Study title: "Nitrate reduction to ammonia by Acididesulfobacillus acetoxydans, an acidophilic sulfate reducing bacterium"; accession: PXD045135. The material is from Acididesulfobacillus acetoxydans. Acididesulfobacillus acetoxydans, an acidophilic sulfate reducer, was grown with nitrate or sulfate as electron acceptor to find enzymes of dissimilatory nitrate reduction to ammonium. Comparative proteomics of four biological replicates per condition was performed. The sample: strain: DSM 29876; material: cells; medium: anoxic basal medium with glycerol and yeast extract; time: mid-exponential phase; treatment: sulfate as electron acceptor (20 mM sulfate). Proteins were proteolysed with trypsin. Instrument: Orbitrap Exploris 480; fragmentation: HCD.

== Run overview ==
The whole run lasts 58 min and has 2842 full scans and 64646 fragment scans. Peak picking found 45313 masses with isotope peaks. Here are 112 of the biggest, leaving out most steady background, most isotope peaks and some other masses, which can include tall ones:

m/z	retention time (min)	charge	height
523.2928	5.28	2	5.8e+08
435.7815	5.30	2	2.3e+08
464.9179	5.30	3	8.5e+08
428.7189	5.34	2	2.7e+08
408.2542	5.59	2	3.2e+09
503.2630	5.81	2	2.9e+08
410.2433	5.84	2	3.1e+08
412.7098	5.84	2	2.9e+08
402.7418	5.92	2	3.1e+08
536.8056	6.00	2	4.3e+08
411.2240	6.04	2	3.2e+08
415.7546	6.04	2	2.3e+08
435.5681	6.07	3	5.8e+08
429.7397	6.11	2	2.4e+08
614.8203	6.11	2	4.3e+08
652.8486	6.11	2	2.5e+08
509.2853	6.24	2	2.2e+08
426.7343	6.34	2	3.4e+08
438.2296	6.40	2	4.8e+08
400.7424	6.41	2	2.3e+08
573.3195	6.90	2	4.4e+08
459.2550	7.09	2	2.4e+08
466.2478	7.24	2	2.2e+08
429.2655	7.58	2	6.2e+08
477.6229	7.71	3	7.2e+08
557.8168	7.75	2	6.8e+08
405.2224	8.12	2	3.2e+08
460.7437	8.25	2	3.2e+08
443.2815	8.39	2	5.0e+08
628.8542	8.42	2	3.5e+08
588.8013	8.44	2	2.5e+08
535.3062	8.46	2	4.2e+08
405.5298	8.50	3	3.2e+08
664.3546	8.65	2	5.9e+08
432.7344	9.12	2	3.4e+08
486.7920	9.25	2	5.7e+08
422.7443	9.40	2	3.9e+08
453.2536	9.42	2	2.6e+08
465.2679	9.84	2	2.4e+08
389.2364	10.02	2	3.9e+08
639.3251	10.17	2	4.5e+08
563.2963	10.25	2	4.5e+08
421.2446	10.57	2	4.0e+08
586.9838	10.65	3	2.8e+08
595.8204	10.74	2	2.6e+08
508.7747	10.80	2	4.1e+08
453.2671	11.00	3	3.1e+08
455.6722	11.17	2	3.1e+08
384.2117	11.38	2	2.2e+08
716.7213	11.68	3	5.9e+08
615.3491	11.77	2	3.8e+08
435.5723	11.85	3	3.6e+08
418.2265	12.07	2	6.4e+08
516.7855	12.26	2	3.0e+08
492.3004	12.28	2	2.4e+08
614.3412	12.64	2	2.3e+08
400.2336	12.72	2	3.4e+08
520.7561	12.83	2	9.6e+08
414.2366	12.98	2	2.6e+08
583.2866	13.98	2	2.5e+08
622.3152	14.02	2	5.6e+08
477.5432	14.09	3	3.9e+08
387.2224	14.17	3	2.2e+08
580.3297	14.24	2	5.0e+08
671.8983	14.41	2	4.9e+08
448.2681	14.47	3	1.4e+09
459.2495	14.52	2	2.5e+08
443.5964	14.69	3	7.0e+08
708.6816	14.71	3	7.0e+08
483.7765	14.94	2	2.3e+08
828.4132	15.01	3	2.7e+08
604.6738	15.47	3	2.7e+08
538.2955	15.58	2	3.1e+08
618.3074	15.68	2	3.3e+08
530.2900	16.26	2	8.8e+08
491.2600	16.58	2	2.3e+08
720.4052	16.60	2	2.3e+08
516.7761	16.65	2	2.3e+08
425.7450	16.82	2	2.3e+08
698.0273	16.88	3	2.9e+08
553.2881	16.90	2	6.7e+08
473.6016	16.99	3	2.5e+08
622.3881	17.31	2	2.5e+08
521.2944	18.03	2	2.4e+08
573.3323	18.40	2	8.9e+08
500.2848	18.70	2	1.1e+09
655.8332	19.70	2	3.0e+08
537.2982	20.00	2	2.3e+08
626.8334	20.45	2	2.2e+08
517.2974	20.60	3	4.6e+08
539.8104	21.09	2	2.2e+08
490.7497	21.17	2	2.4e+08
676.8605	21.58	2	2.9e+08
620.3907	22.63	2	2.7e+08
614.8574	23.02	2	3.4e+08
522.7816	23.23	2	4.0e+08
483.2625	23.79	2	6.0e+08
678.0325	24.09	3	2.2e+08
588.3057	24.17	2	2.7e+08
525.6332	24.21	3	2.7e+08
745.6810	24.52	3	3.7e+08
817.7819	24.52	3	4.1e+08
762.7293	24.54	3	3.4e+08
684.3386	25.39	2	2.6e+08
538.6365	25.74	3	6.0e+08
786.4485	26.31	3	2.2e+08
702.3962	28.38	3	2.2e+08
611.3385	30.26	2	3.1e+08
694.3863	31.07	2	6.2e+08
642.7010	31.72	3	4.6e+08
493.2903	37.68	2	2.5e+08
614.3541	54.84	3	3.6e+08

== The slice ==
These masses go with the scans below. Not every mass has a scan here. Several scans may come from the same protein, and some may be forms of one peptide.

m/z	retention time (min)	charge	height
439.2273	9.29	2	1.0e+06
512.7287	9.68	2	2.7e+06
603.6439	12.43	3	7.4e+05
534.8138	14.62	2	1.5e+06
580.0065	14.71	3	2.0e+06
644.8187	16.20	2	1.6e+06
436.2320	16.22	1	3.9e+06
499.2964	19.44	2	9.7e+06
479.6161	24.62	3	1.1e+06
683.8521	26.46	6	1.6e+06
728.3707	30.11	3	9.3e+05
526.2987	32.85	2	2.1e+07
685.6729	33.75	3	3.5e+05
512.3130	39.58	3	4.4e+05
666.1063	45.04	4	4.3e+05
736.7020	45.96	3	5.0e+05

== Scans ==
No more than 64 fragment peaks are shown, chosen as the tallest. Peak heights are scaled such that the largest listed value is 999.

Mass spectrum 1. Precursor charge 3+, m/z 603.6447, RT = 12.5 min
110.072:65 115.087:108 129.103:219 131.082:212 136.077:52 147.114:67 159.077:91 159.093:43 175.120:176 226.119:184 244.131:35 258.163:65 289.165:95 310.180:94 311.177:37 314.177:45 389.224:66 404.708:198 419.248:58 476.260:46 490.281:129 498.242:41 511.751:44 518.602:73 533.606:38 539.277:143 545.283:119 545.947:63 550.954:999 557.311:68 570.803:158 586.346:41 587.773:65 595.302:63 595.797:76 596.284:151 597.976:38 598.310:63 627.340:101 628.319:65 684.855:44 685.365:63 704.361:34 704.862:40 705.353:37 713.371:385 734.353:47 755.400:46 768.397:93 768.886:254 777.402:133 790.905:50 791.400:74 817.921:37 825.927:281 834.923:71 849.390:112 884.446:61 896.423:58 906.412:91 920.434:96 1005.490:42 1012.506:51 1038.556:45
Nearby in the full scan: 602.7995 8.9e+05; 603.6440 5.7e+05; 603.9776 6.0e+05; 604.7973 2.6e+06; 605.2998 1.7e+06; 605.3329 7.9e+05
Sequence: SAPQGLDKQEQHALMR
Match confidence: secure, 99%
From: Integrase (DEACI_2147, A0A8S0WAH3)
Fragment annotation: 550.954 is y14+++, 713.371 is y12++, 825.927 is y14++, 768.886 is y13-NH3++, 131.082 is a2, 175.120 is y1, 570.803 is y9++, 777.402 is y13++, 490.281 is y4, 627.340 is y5, 768.397 is y13-H2O++, 159.077 is b2, 518.602 is y13+++, 628.319 is y10++, 110.072 is immonium H, 598.310 is p-NH3+++ M+1, 884.446 is y7, 419.248 is y3, 1012.506 is y8, 755.400 is y6, 314.177 is y5++, 684.855 is y11++, 498.242 is y8-NH3++, 704.862 is y12-NH3++, 597.976 is p-NH3+++, 704.361 is y12-H2O++

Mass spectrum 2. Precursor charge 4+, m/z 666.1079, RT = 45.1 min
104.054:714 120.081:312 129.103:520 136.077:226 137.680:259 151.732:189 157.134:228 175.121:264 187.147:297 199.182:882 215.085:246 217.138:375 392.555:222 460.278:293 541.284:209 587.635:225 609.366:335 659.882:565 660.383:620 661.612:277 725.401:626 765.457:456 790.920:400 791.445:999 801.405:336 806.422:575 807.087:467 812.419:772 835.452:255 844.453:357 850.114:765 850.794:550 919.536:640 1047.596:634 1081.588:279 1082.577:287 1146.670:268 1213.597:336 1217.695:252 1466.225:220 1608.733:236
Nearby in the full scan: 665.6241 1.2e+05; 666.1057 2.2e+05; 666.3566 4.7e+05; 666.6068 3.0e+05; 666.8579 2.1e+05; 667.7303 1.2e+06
Sequence: ILARVPDNSDMMTAVQKFENLLR
Match confidence: secure, 99%
From: Periplasmic binding protein domain (DEACI_1349, A0A8S0WXK9)
Fragment annotation: 791.445 is y6, 199.182 is a2, 812.419 is y21+++, 850.114 is y22+++, 104.054 is immonium M, 919.536 is y7, 1047.596 is y8, 725.401 is y12++, 660.383 is y11++ M+1, 659.882 is y11++, 765.457 is b7, 790.920 is y13++, 609.366 is y10++, 120.081 is immonium F, 460.278 is y7++, 661.612 is p-H2O++++, 1146.670 is y9, 175.121 is y1, 1217.695 is y10, 541.284 is b10++

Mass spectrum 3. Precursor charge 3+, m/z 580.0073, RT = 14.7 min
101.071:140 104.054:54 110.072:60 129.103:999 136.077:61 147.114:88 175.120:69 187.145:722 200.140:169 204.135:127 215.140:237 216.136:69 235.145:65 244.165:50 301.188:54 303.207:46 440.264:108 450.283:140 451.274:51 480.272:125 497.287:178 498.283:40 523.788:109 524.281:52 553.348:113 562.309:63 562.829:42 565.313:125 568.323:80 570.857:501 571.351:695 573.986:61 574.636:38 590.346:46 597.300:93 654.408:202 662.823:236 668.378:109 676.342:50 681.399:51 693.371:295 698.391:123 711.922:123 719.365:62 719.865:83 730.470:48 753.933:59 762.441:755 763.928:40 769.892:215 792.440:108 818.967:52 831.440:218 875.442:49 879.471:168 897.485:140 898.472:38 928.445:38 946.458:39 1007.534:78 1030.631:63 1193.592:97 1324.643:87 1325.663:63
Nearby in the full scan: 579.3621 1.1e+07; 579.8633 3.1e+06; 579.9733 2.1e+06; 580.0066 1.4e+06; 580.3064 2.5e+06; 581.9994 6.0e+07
Sequence: TLTDGRPLPGQSIVRK
Match confidence: probable, 90%
From: MCRA family (DEACI_2923, A0A8S0W4C8)
Fragment annotation: 129.103 is y1-H2O, 762.441 is y14++, 187.145 is a2, 215.140 is b2, 654.408 is y12++, 101.071 is immonium Q, 711.922 is y13++, 147.114 is y1, 753.933 is y14-NH3++, 818.967 is y15++, 730.470 is y6
Likely co-fragmented peptide: AKTIMGEQSVQDFRK, charge 3, m/z 579.98; its peaks: 200.140 is b2, 301.188 is b3, 450.283 is y3, 565.313 is y4, 693.371 is y5, 792.440 is y6, 879.471 is y7, 1007.534 is y8, 1193.592 is y10, 1324.643 is y11

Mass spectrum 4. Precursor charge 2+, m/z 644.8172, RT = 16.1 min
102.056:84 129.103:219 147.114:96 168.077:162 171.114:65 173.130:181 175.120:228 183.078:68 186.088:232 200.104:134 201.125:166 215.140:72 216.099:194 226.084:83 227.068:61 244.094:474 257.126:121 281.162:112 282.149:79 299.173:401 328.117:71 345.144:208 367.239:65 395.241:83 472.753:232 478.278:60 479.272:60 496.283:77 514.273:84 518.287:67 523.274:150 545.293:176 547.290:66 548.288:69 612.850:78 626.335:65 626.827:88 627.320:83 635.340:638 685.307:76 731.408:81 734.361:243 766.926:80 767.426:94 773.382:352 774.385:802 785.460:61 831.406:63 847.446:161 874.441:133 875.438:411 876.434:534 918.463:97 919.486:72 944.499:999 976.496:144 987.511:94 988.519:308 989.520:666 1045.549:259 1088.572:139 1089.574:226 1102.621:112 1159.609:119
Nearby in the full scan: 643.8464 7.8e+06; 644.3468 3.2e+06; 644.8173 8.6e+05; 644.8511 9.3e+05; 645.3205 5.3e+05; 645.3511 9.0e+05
Sequence: NETPITDEELK
Match confidence: secure, 99%
From: FmdE, Molybdenum formylmethanofuran dehydrogenase operon protein (DEACI_1467, A0A8S0XBR2)
Fragment annotation: 944.499 is y8, 244.094 is b2, 1045.549 is y9, 734.361 is y6, 472.753 is y8++, 129.103 is y1-H2O, 345.144 is b3, 216.099 is a2, 847.446 is y7, 523.274 is y9++, 147.114 is y1, 514.273 is y9-H2O++, 102.056 is immonium E, 226.084 is b2-H2O, 685.307 is internal-PITDEE, 328.117 is b3-NH3, 518.287 is y4, 227.068 is b2-NH3
Likely co-fragmented peptide: QGIITPETAAER, charge 2, m/z 643.35; its peaks: 175.120 is y1, 186.088 is b2, 299.173 is b3, 547.290 is y5, 773.382 is y7, 987.511 is y9

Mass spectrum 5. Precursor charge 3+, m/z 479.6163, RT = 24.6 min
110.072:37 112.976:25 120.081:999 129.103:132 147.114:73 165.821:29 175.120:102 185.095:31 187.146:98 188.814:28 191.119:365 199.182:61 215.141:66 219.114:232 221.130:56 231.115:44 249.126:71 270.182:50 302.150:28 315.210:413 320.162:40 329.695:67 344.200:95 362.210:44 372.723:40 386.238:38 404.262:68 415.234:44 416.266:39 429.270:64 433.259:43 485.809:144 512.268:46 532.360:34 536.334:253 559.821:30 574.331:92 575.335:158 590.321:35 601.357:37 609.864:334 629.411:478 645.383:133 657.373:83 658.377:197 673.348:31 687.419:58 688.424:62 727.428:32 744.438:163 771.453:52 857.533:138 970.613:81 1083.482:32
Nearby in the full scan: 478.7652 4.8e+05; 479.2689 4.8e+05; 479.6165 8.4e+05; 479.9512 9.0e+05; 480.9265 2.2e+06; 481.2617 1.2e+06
Sequence: FAFTLIDPKTKR
Match confidence: secure, 99%
From: FmdE, Molybdenum formylmethanofuran dehydrogenase operon protein (DEACI_1467, A0A8S0XBR2)
Fragment annotation: 120.081 is immonium F, 629.411 is y5, 315.210 is y5++, 191.119 is a2, 609.864 is y10++, 536.334 is y9++, 219.114 is b2, 744.438 is y6, 485.809 is y8++, 857.533 is y7, 645.383 is y11++, 175.120 is y1, 187.146 is internal-TL-CO, 344.200 is internal-FTL-H2O, 970.613 is y8, 249.126 is internal-FT, 404.262 is y3, 215.141 is internal-TL, 429.270 is y7++, 221.130 is internal-FT-CO, 231.115 is internal-FT-H2O, 362.210 is internal-FTL, 320.162 is internal-AFT, 372.723 is y6++, 601.357 is y10-NH3++, 532.360 is y4, 727.428 is y6-NH3, 302.150 is internal-AFT-H2O
Likely co-fragmented peptide: VGLIGTLGAR, charge 2, m/z 478.80; its peaks: 270.182 is b3, 416.266 is y4, 574.331 is y6, 687.419 is y7

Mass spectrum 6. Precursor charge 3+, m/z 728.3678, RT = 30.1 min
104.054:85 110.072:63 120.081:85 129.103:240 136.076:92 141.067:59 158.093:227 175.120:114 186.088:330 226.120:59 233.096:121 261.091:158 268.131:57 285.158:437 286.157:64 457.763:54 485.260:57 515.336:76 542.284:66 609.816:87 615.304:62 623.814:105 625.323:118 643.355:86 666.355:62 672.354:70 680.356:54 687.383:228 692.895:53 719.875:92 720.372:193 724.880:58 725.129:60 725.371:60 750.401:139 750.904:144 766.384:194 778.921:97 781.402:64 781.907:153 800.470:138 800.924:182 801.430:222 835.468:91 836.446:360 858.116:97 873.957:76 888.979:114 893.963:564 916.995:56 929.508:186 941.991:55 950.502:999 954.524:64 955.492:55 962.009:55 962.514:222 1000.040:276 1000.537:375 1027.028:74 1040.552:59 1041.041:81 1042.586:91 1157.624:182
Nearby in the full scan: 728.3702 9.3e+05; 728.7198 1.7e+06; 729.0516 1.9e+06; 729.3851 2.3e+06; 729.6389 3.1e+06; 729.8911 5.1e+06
Sequence: MEFTLSEEQKMLQDAVRK
Match confidence: uncertain, 60%
From: Acyl-CoA dehydrogenase/oxidase C-terminal (DEACI_1885, A0A8S0WFP2), if the peptide is right
Fragment annotation: 129.103 is y1-H2O, 261.091 is b2, 233.096 is a2, 104.054 is immonium M, 120.081 is immonium F, 781.402 is y13++, 962.009 is y16++

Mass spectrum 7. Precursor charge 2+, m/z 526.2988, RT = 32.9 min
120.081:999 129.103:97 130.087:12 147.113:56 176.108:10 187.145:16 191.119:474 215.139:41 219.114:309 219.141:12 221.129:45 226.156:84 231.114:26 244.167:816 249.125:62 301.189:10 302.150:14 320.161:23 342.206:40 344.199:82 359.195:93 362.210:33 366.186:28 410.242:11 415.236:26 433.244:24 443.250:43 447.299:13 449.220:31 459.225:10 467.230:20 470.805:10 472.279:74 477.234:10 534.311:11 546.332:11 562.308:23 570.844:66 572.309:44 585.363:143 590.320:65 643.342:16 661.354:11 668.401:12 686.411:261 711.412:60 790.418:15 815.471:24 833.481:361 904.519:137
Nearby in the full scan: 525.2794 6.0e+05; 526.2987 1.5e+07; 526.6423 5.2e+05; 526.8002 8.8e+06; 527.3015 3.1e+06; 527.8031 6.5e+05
Relative to scan 5, this peptide measures about 385.24 Da lighter. The peaks in common include scan 5's b2. Shifted by that mass: scan 5's y4 to 147.113 (y1 here), y5 to 244.167 (y2 here), y6 to 359.195 (y3 here), y7 to 472.279 (y4 here), y8 to 585.363 (y5 here).
Sequence: FAFTLIDPK
Match confidence: secure, 99%
From: FmdE, Molybdenum formylmethanofuran dehydrogenase operon protein (DEACI_1467, A0A8S0XBR2)
Fragment annotation: 120.081 is immonium F, 244.167 is y2, 191.119 is a2, 833.481 is y7, 219.114 is b2, 686.411 is y6, 585.363 is y5, 904.519 is y8, 129.103 is y1-H2O, 359.195 is y3, 226.156 is y2-H2O, 344.199 is internal-FTL-H2O, 472.279 is y4, 249.125 is internal-FT, 147.113 is y1, 221.129 is internal-FT-CO, 443.250 is internal-TLID, 215.139 is internal-TL, 342.206 is internal-LID, 362.210 is internal-FTL, 449.220 is b4-H2O, 366.186 is b3, 231.114 is internal-FT-H2O, 815.471 is y7-H2O, 433.244 is internal-AFTL, 320.161 is internal-AFT, 562.308 is b5-H2O, 467.230 is b4, 187.145 is internal-TL-CO, 790.418 is b7-H2O, 302.150 is internal-AFT-H2O, 130.087 is y1-NH3, 668.401 is y6-H2O

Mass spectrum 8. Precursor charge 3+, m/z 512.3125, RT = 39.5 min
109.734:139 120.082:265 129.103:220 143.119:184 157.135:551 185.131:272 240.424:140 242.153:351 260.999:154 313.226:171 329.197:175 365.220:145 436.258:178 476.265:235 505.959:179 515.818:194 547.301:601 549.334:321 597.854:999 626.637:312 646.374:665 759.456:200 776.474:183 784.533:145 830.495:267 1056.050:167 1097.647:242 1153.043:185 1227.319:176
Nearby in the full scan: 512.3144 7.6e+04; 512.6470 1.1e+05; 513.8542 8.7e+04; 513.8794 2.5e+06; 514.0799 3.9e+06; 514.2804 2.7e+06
Sequence: AIGVPPGLAIVAFGPR
Match confidence: secure, 99%
From: 2-aminoethylphosphonate-pyruvate transaminase (DEACI_1643, A0A8S0X4Q4)
Fragment annotation: 597.854 is y12++, 646.374 is y6, 547.301 is y5, 157.135 is a2, 242.153 is b3, 549.334 is y11++, 185.131 is b2, 830.495 is y8, 120.082 is immonium F, 1097.647 is y11, 476.265 is y4, 759.456 is y7, 776.474 is b9, 436.258 is internal-PPGLA, 329.197 is y3, 365.220 is internal-PPGL

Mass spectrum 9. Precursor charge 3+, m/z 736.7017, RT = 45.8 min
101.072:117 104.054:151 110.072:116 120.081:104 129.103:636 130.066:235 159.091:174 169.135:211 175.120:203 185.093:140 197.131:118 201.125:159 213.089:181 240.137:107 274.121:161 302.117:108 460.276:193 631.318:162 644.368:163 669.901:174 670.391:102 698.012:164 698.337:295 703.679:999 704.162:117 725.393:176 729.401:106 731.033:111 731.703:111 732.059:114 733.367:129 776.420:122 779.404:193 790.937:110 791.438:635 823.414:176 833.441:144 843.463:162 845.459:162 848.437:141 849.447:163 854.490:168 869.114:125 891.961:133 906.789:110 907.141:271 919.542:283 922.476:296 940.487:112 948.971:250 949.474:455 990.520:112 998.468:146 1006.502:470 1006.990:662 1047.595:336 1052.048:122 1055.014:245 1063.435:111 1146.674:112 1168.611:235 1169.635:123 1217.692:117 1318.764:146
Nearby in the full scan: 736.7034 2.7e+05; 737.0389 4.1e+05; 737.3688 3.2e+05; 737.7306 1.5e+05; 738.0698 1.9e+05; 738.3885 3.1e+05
Relative to scan 2, the neutral mass is about 453.32 Da lighter. Shared peaks include scan 2's y6, y7, y7++, y8, y9, y10, y12++ and y13++.
Sequence: VPDNSDMMTAVQKFENLLR
Match confidence: secure, 99%
From: Periplasmic binding protein domain (DEACI_1349, A0A8S0WXK9)
Fragment annotation: 703.679 is y18+++, 791.438 is y6, 1006.502 is y17++, 949.474 is y16++ M+1, 1047.595 is y8, 919.542 is y7, 948.971 is y16++, 1055.014 is y18++, 169.135 is a2, 175.120 is y1, 460.276 is y7++, 725.393 is y12++, 644.368 is y5, 104.054 is immonium M, 1318.764 is y11, 848.437 is y14++, 891.961 is y15++, 197.131 is b2, 1217.692 is y10, 101.072 is immonium Q, 1146.674 is y9, 731.033 is p-NH3+++, 790.937 is y13++, 120.081 is immonium F

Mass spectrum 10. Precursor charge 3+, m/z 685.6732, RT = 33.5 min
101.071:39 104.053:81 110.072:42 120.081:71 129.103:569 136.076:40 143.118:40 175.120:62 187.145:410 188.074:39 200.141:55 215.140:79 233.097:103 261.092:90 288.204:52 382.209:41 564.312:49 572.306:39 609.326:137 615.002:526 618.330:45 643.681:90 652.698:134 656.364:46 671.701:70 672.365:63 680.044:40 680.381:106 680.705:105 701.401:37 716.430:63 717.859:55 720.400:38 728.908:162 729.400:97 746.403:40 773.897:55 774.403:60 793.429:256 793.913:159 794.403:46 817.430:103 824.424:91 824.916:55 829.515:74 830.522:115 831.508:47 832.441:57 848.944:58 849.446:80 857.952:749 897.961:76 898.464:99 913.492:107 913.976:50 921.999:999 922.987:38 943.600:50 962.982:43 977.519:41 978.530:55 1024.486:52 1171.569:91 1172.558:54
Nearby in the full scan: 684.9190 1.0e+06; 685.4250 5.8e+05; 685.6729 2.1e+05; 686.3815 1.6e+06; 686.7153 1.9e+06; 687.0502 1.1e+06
Sequence: MEFTLSEEQKMLQDAVR
Match confidence: probable, 90%
From: Acyl-CoA dehydrogenase/oxidase C-terminal (DEACI_1885, A0A8S0WFP2)
Fragment annotation: 609.326 is y10++, 233.097 is a2, 898.464 is y15++ M+1, 824.424 is y14++, 261.092 is b2, 104.053 is immonium M, 897.961 is y15++, 120.081 is immonium F, 175.120 is y1, 774.403 is y13++ M+1, 832.441 is y7, 773.897 is y13++, 101.071 is immonium Q, 701.401 is y6

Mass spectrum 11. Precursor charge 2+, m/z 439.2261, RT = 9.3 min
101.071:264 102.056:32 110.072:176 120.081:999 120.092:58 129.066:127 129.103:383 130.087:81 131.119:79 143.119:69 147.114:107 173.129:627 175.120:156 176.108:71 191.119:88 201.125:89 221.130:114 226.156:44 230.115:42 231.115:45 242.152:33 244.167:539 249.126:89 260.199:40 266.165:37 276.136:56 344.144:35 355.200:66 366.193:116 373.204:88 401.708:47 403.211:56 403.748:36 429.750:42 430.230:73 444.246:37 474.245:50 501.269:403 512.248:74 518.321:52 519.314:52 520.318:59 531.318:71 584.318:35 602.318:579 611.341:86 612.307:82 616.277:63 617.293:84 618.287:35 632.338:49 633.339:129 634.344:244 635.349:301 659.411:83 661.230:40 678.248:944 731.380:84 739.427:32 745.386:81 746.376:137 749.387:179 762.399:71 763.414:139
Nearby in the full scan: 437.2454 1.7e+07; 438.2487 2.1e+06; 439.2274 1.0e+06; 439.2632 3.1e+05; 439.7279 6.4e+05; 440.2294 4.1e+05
Sequence: GAFTGAEPK
Match confidence: secure, 99%
From: RNA polymerase sigma factor 54 interaction domain protein (DEACI_1912, A0A8S0W332)
Fragment annotation: 120.081 is immonium F, 602.318 is y6, 244.167 is y2, 501.269 is y5, 129.103 is y1-H2O, 101.071 is a2, 749.387 is y7, 129.066 is b2, 366.193 is y7-H2O++, 221.130 is internal-FT-CO, 147.114 is y1, 249.126 is internal-FT, 731.380 is y7-H2O, 130.087 is y1-NH3, 355.200 is y3-H2O, 616.277 is b7-H2O, 276.136 is b3, 401.708 is y8-H2O++, 231.115 is internal-FT-H2O, 226.156 is y2-H2O, 230.115 is internal-TGA, 444.246 is y4, 102.056 is immonium E

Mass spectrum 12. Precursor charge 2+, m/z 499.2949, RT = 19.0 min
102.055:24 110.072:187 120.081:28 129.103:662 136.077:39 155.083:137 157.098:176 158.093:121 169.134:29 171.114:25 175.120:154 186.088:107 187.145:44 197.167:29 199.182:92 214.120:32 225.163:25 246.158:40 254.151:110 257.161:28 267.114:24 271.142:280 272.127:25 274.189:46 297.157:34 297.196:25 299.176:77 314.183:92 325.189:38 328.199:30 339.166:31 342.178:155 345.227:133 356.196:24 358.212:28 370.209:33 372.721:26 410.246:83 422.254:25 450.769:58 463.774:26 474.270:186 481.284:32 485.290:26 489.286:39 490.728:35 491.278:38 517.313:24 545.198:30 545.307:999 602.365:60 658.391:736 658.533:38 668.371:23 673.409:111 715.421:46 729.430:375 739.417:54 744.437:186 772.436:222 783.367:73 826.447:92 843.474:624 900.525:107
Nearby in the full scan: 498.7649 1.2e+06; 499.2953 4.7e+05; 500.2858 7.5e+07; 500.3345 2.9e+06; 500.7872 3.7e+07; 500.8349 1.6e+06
Sequence: PGVAADKLAR
Match confidence: uncertain, 55%
Lower-ranked matches: PGAVADKLAR (outside chance, 10%)
Two adjacent residues could be the other way round.
Fragment annotation, assuming the first: 744.437 is y7, 175.120 is y1, 155.083 is b2, 158.093 is y1-NH3, 673.409 is y6, 254.151 is b3, 900.525 is y9, 602.365 is y5, 450.769 is y9++, 246.158 is y2, 325.189 is b4, 328.199 is y6-H2O++, 372.721 is y7++, 422.254 is y8++, 297.196 is a4

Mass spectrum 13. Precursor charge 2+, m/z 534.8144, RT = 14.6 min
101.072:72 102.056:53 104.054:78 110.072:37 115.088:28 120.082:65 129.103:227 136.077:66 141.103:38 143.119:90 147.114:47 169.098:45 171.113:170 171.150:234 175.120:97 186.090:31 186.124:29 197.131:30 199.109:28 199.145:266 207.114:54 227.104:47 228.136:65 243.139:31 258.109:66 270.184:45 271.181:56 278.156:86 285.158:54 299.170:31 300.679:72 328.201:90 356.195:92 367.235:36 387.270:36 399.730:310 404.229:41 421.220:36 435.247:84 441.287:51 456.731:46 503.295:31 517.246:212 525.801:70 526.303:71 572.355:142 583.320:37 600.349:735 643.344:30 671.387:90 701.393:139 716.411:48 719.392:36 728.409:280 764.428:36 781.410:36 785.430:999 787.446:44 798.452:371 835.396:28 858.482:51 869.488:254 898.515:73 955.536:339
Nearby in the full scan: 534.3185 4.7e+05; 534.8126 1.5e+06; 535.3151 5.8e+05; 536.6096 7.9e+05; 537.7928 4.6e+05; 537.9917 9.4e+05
Sequence: IGIGGAPVTQR
Match confidence: secure, 99%
From: Cobalamin (Vitamin B12)-binding domain protein (DEACI_0101, A0A8S0W1L1)
Fragment annotation: 785.430 is y8, 600.349 is y5, 955.536 is y10, 728.409 is y7, 171.113 is b2, 175.120 is y1, 356.195 is y7-NH3++, 143.119 is a2, 671.387 is y6, 898.515 is y9, 101.072 is immonium Q, 300.679 is y5++, 526.303 is p-NH3++, 228.136 is internal-GIG, 285.158 is internal-GIGG, 169.098 is internal-AP, 404.229 is y3, 141.103 is internal-AP-CO, 583.320 is y5-NH3, 503.295 is y4, 186.090 is internal-GGA, 299.170 is internal-IGGA, 197.131 is internal-PV

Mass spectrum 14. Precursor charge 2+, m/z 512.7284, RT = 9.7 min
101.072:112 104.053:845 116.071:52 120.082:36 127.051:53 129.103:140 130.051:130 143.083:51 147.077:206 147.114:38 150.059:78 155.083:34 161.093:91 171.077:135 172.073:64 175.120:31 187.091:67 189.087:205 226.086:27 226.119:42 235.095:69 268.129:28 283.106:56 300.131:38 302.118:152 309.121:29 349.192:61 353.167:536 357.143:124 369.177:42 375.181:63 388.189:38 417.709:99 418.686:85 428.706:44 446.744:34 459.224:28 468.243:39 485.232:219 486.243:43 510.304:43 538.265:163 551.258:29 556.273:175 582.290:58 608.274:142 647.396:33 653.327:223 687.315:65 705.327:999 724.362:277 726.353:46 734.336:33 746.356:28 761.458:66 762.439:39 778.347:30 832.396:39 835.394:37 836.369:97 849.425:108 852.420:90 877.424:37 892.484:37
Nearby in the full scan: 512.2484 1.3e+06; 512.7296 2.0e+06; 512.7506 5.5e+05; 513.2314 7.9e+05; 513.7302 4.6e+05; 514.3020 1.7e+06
Sequence: STMPGSDKAM
Match confidence: secure, 99%
From: Galactitol permease IIC component (DEACI_1546, A0A8S0VWI0)
Fragment annotation: 705.327 is y7, 104.053 is immonium M, 353.167 is y7++, 189.087 is b2, 556.273 is internal-PGSDKA, 302.118 is b3-H2O, 608.274 is y6, 171.077 is b2-H2O, 357.143 is internal-PGSD, 836.369 is y8, 161.093 is a2, 418.686 is y8++, 150.059 is y1, 687.315 is y7-H2O, 349.192 is y3, 155.083 is internal-PG

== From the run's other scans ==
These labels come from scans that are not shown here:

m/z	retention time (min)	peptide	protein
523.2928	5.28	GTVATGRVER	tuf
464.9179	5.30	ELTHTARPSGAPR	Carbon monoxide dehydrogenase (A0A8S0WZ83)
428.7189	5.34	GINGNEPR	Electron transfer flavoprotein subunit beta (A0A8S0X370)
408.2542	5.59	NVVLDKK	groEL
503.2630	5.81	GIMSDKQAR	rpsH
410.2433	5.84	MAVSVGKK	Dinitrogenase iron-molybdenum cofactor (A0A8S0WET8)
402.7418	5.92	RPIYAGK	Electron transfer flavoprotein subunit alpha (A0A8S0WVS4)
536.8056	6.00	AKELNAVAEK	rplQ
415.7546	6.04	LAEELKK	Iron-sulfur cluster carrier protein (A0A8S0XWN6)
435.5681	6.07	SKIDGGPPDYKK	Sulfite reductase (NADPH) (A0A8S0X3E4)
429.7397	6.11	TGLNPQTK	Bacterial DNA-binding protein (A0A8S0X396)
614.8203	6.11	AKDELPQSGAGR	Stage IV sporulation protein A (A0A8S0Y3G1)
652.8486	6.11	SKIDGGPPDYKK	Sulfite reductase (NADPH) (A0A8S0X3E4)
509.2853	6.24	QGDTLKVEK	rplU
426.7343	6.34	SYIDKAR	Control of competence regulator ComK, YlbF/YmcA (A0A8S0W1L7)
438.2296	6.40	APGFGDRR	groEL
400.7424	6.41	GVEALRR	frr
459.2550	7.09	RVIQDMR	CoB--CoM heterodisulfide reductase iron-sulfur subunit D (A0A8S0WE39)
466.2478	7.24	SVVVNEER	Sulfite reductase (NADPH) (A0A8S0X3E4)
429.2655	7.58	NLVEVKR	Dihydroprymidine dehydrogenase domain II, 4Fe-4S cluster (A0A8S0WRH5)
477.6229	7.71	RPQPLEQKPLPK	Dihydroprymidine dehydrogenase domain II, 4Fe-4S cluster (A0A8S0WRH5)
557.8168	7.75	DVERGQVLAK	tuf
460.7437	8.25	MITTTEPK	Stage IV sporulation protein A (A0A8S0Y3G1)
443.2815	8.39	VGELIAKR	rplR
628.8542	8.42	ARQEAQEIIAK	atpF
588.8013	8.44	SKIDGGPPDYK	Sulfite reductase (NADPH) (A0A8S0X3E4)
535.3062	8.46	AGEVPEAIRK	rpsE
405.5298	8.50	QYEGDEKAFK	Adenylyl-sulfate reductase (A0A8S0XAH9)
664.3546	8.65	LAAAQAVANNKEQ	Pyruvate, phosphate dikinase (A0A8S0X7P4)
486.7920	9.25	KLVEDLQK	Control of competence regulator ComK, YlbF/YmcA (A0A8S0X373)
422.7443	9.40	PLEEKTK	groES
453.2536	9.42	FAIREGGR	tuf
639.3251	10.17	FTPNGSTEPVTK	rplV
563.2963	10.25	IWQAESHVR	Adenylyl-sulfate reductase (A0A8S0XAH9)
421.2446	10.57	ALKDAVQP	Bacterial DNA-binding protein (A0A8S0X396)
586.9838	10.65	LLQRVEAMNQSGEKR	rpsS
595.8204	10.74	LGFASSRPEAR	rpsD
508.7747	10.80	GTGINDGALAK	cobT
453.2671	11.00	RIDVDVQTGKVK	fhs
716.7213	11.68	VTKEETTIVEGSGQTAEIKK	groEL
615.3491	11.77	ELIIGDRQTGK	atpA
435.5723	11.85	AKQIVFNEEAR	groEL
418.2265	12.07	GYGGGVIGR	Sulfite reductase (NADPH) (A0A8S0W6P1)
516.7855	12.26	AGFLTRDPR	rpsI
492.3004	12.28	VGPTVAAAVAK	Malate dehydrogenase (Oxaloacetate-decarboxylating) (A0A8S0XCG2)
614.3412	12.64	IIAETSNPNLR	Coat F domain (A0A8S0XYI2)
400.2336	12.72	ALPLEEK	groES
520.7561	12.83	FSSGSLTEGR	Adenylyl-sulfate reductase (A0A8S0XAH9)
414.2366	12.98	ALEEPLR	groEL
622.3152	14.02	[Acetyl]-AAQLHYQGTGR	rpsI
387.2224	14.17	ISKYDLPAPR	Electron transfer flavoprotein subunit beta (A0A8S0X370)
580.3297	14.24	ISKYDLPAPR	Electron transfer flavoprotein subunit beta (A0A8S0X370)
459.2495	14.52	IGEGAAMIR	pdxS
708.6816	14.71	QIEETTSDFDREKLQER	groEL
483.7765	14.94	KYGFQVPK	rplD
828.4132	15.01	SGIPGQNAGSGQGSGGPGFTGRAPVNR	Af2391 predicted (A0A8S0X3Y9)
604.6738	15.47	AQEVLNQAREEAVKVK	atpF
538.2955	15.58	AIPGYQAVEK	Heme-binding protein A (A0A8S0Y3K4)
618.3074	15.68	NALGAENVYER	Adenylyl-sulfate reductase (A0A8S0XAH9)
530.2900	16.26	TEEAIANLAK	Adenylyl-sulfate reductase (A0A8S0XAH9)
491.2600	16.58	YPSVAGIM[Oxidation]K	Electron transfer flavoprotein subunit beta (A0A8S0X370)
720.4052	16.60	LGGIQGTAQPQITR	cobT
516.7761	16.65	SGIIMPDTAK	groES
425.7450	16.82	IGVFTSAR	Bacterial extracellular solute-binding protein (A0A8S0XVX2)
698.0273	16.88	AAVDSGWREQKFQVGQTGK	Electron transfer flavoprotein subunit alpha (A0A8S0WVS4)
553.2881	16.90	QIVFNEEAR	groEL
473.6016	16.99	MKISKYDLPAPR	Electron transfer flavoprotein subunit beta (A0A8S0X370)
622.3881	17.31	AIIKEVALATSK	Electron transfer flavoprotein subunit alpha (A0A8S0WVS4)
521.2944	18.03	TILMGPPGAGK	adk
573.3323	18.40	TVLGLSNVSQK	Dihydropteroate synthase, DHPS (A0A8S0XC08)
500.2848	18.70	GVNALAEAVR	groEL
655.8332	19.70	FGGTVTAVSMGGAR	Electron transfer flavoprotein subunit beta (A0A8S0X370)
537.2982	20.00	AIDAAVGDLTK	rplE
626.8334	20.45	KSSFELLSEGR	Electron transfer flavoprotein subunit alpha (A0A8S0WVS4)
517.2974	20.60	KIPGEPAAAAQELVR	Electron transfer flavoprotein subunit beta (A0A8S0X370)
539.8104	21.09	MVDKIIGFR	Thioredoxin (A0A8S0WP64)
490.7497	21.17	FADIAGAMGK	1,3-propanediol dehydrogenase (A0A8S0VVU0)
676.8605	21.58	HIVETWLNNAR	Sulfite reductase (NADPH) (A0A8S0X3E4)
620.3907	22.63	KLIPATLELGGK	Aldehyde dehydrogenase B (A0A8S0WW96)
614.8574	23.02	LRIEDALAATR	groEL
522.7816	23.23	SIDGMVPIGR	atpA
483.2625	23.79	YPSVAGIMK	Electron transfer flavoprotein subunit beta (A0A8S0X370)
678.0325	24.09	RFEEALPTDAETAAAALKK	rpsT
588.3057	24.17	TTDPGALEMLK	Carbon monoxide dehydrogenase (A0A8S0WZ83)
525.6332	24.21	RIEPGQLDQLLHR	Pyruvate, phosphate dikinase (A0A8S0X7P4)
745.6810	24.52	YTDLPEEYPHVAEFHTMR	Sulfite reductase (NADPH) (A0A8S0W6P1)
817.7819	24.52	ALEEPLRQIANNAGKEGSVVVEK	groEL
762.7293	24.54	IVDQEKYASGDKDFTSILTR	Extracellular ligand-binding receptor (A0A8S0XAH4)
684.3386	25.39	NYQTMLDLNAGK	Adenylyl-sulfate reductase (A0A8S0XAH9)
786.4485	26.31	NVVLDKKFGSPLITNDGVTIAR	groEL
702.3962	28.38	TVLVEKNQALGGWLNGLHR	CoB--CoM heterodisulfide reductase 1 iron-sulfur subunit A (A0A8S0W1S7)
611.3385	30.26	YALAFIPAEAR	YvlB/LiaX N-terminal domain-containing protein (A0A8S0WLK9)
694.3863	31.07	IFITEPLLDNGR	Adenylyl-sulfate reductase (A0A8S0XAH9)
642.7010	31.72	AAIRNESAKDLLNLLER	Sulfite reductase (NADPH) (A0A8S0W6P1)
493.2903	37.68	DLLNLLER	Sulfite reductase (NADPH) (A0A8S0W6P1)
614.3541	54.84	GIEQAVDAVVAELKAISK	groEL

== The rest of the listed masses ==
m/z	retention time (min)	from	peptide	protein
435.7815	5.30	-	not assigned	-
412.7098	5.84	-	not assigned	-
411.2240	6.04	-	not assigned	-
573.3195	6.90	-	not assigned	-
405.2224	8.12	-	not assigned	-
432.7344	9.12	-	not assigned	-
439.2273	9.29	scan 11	GAFTGAEPK	RNA polymerase sigma factor 54 interaction domain protein (A0A8S0W332)
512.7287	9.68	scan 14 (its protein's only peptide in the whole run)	STMPGSDKAM	Galactitol permease IIC component (A0A8S0VWI0) (rests on one peptide)
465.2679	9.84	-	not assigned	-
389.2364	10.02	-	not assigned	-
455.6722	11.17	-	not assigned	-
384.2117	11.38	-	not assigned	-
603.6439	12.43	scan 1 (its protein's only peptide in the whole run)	SAPQGLDKQEQHALMR	Integrase (A0A8S0WAH3) (rests on one peptide)
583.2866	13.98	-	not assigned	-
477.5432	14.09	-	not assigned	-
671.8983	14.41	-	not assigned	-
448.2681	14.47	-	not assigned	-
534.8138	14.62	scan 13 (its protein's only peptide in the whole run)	IGIGGAPVTQR	Cobalamin (Vitamin B12)-binding domain protein (A0A8S0W1L1) (rests on one peptide)
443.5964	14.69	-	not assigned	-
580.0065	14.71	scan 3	TLTDGRPLPGQSIVRK	MCRA family (A0A8S0W4C8)
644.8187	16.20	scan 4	NETPITDEELK	FmdE, Molybdenum formylmethanofuran dehydrogenase operon protein (A0A8S0XBR2)
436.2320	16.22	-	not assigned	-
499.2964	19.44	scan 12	PGVAADKLAR (uncertain)	-
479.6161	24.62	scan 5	FAFTLIDPKTKR	FmdE, Molybdenum formylmethanofuran dehydrogenase operon protein (A0A8S0XBR2)
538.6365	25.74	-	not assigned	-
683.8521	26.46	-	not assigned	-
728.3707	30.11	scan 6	MEFTLSEEQKMLQDAVRK (uncertain)	Acyl-CoA dehydrogenase/oxidase C-terminal (A0A8S0WFP2), if the peptide is right
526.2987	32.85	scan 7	FAFTLIDPK	FmdE, Molybdenum formylmethanofuran dehydrogenase operon protein (A0A8S0XBR2)
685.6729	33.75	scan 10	MEFTLSEEQKMLQDAVR	Acyl-CoA dehydrogenase/oxidase C-terminal (A0A8S0WFP2)
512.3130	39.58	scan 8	AIGVPPGLAIVAFGPR	2-aminoethylphosphonate-pyruvate transaminase (A0A8S0X4Q4)
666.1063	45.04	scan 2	ILARVPDNSDMMTAVQKFENLLR	Periplasmic binding protein domain (A0A8S0WXK9)
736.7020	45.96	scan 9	VPDNSDMMTAVQKFENLLR	Periplasmic binding protein domain (A0A8S0WXK9)

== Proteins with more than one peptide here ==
- Scans 2 and 9: 2 peptides of Periplasmic binding protein domain (DEACI_1349, A0A8S0WXK9). These scans cover residues 197-219 of its 330 residues.
- Scans 4, 5 and 7: 3 peptides of FmdE, Molybdenum formylmethanofuran dehydrogenase operon protein (DEACI_1467, A0A8S0XBR2). These scans cover residues 6-16 and 94-105 of its 215 residues.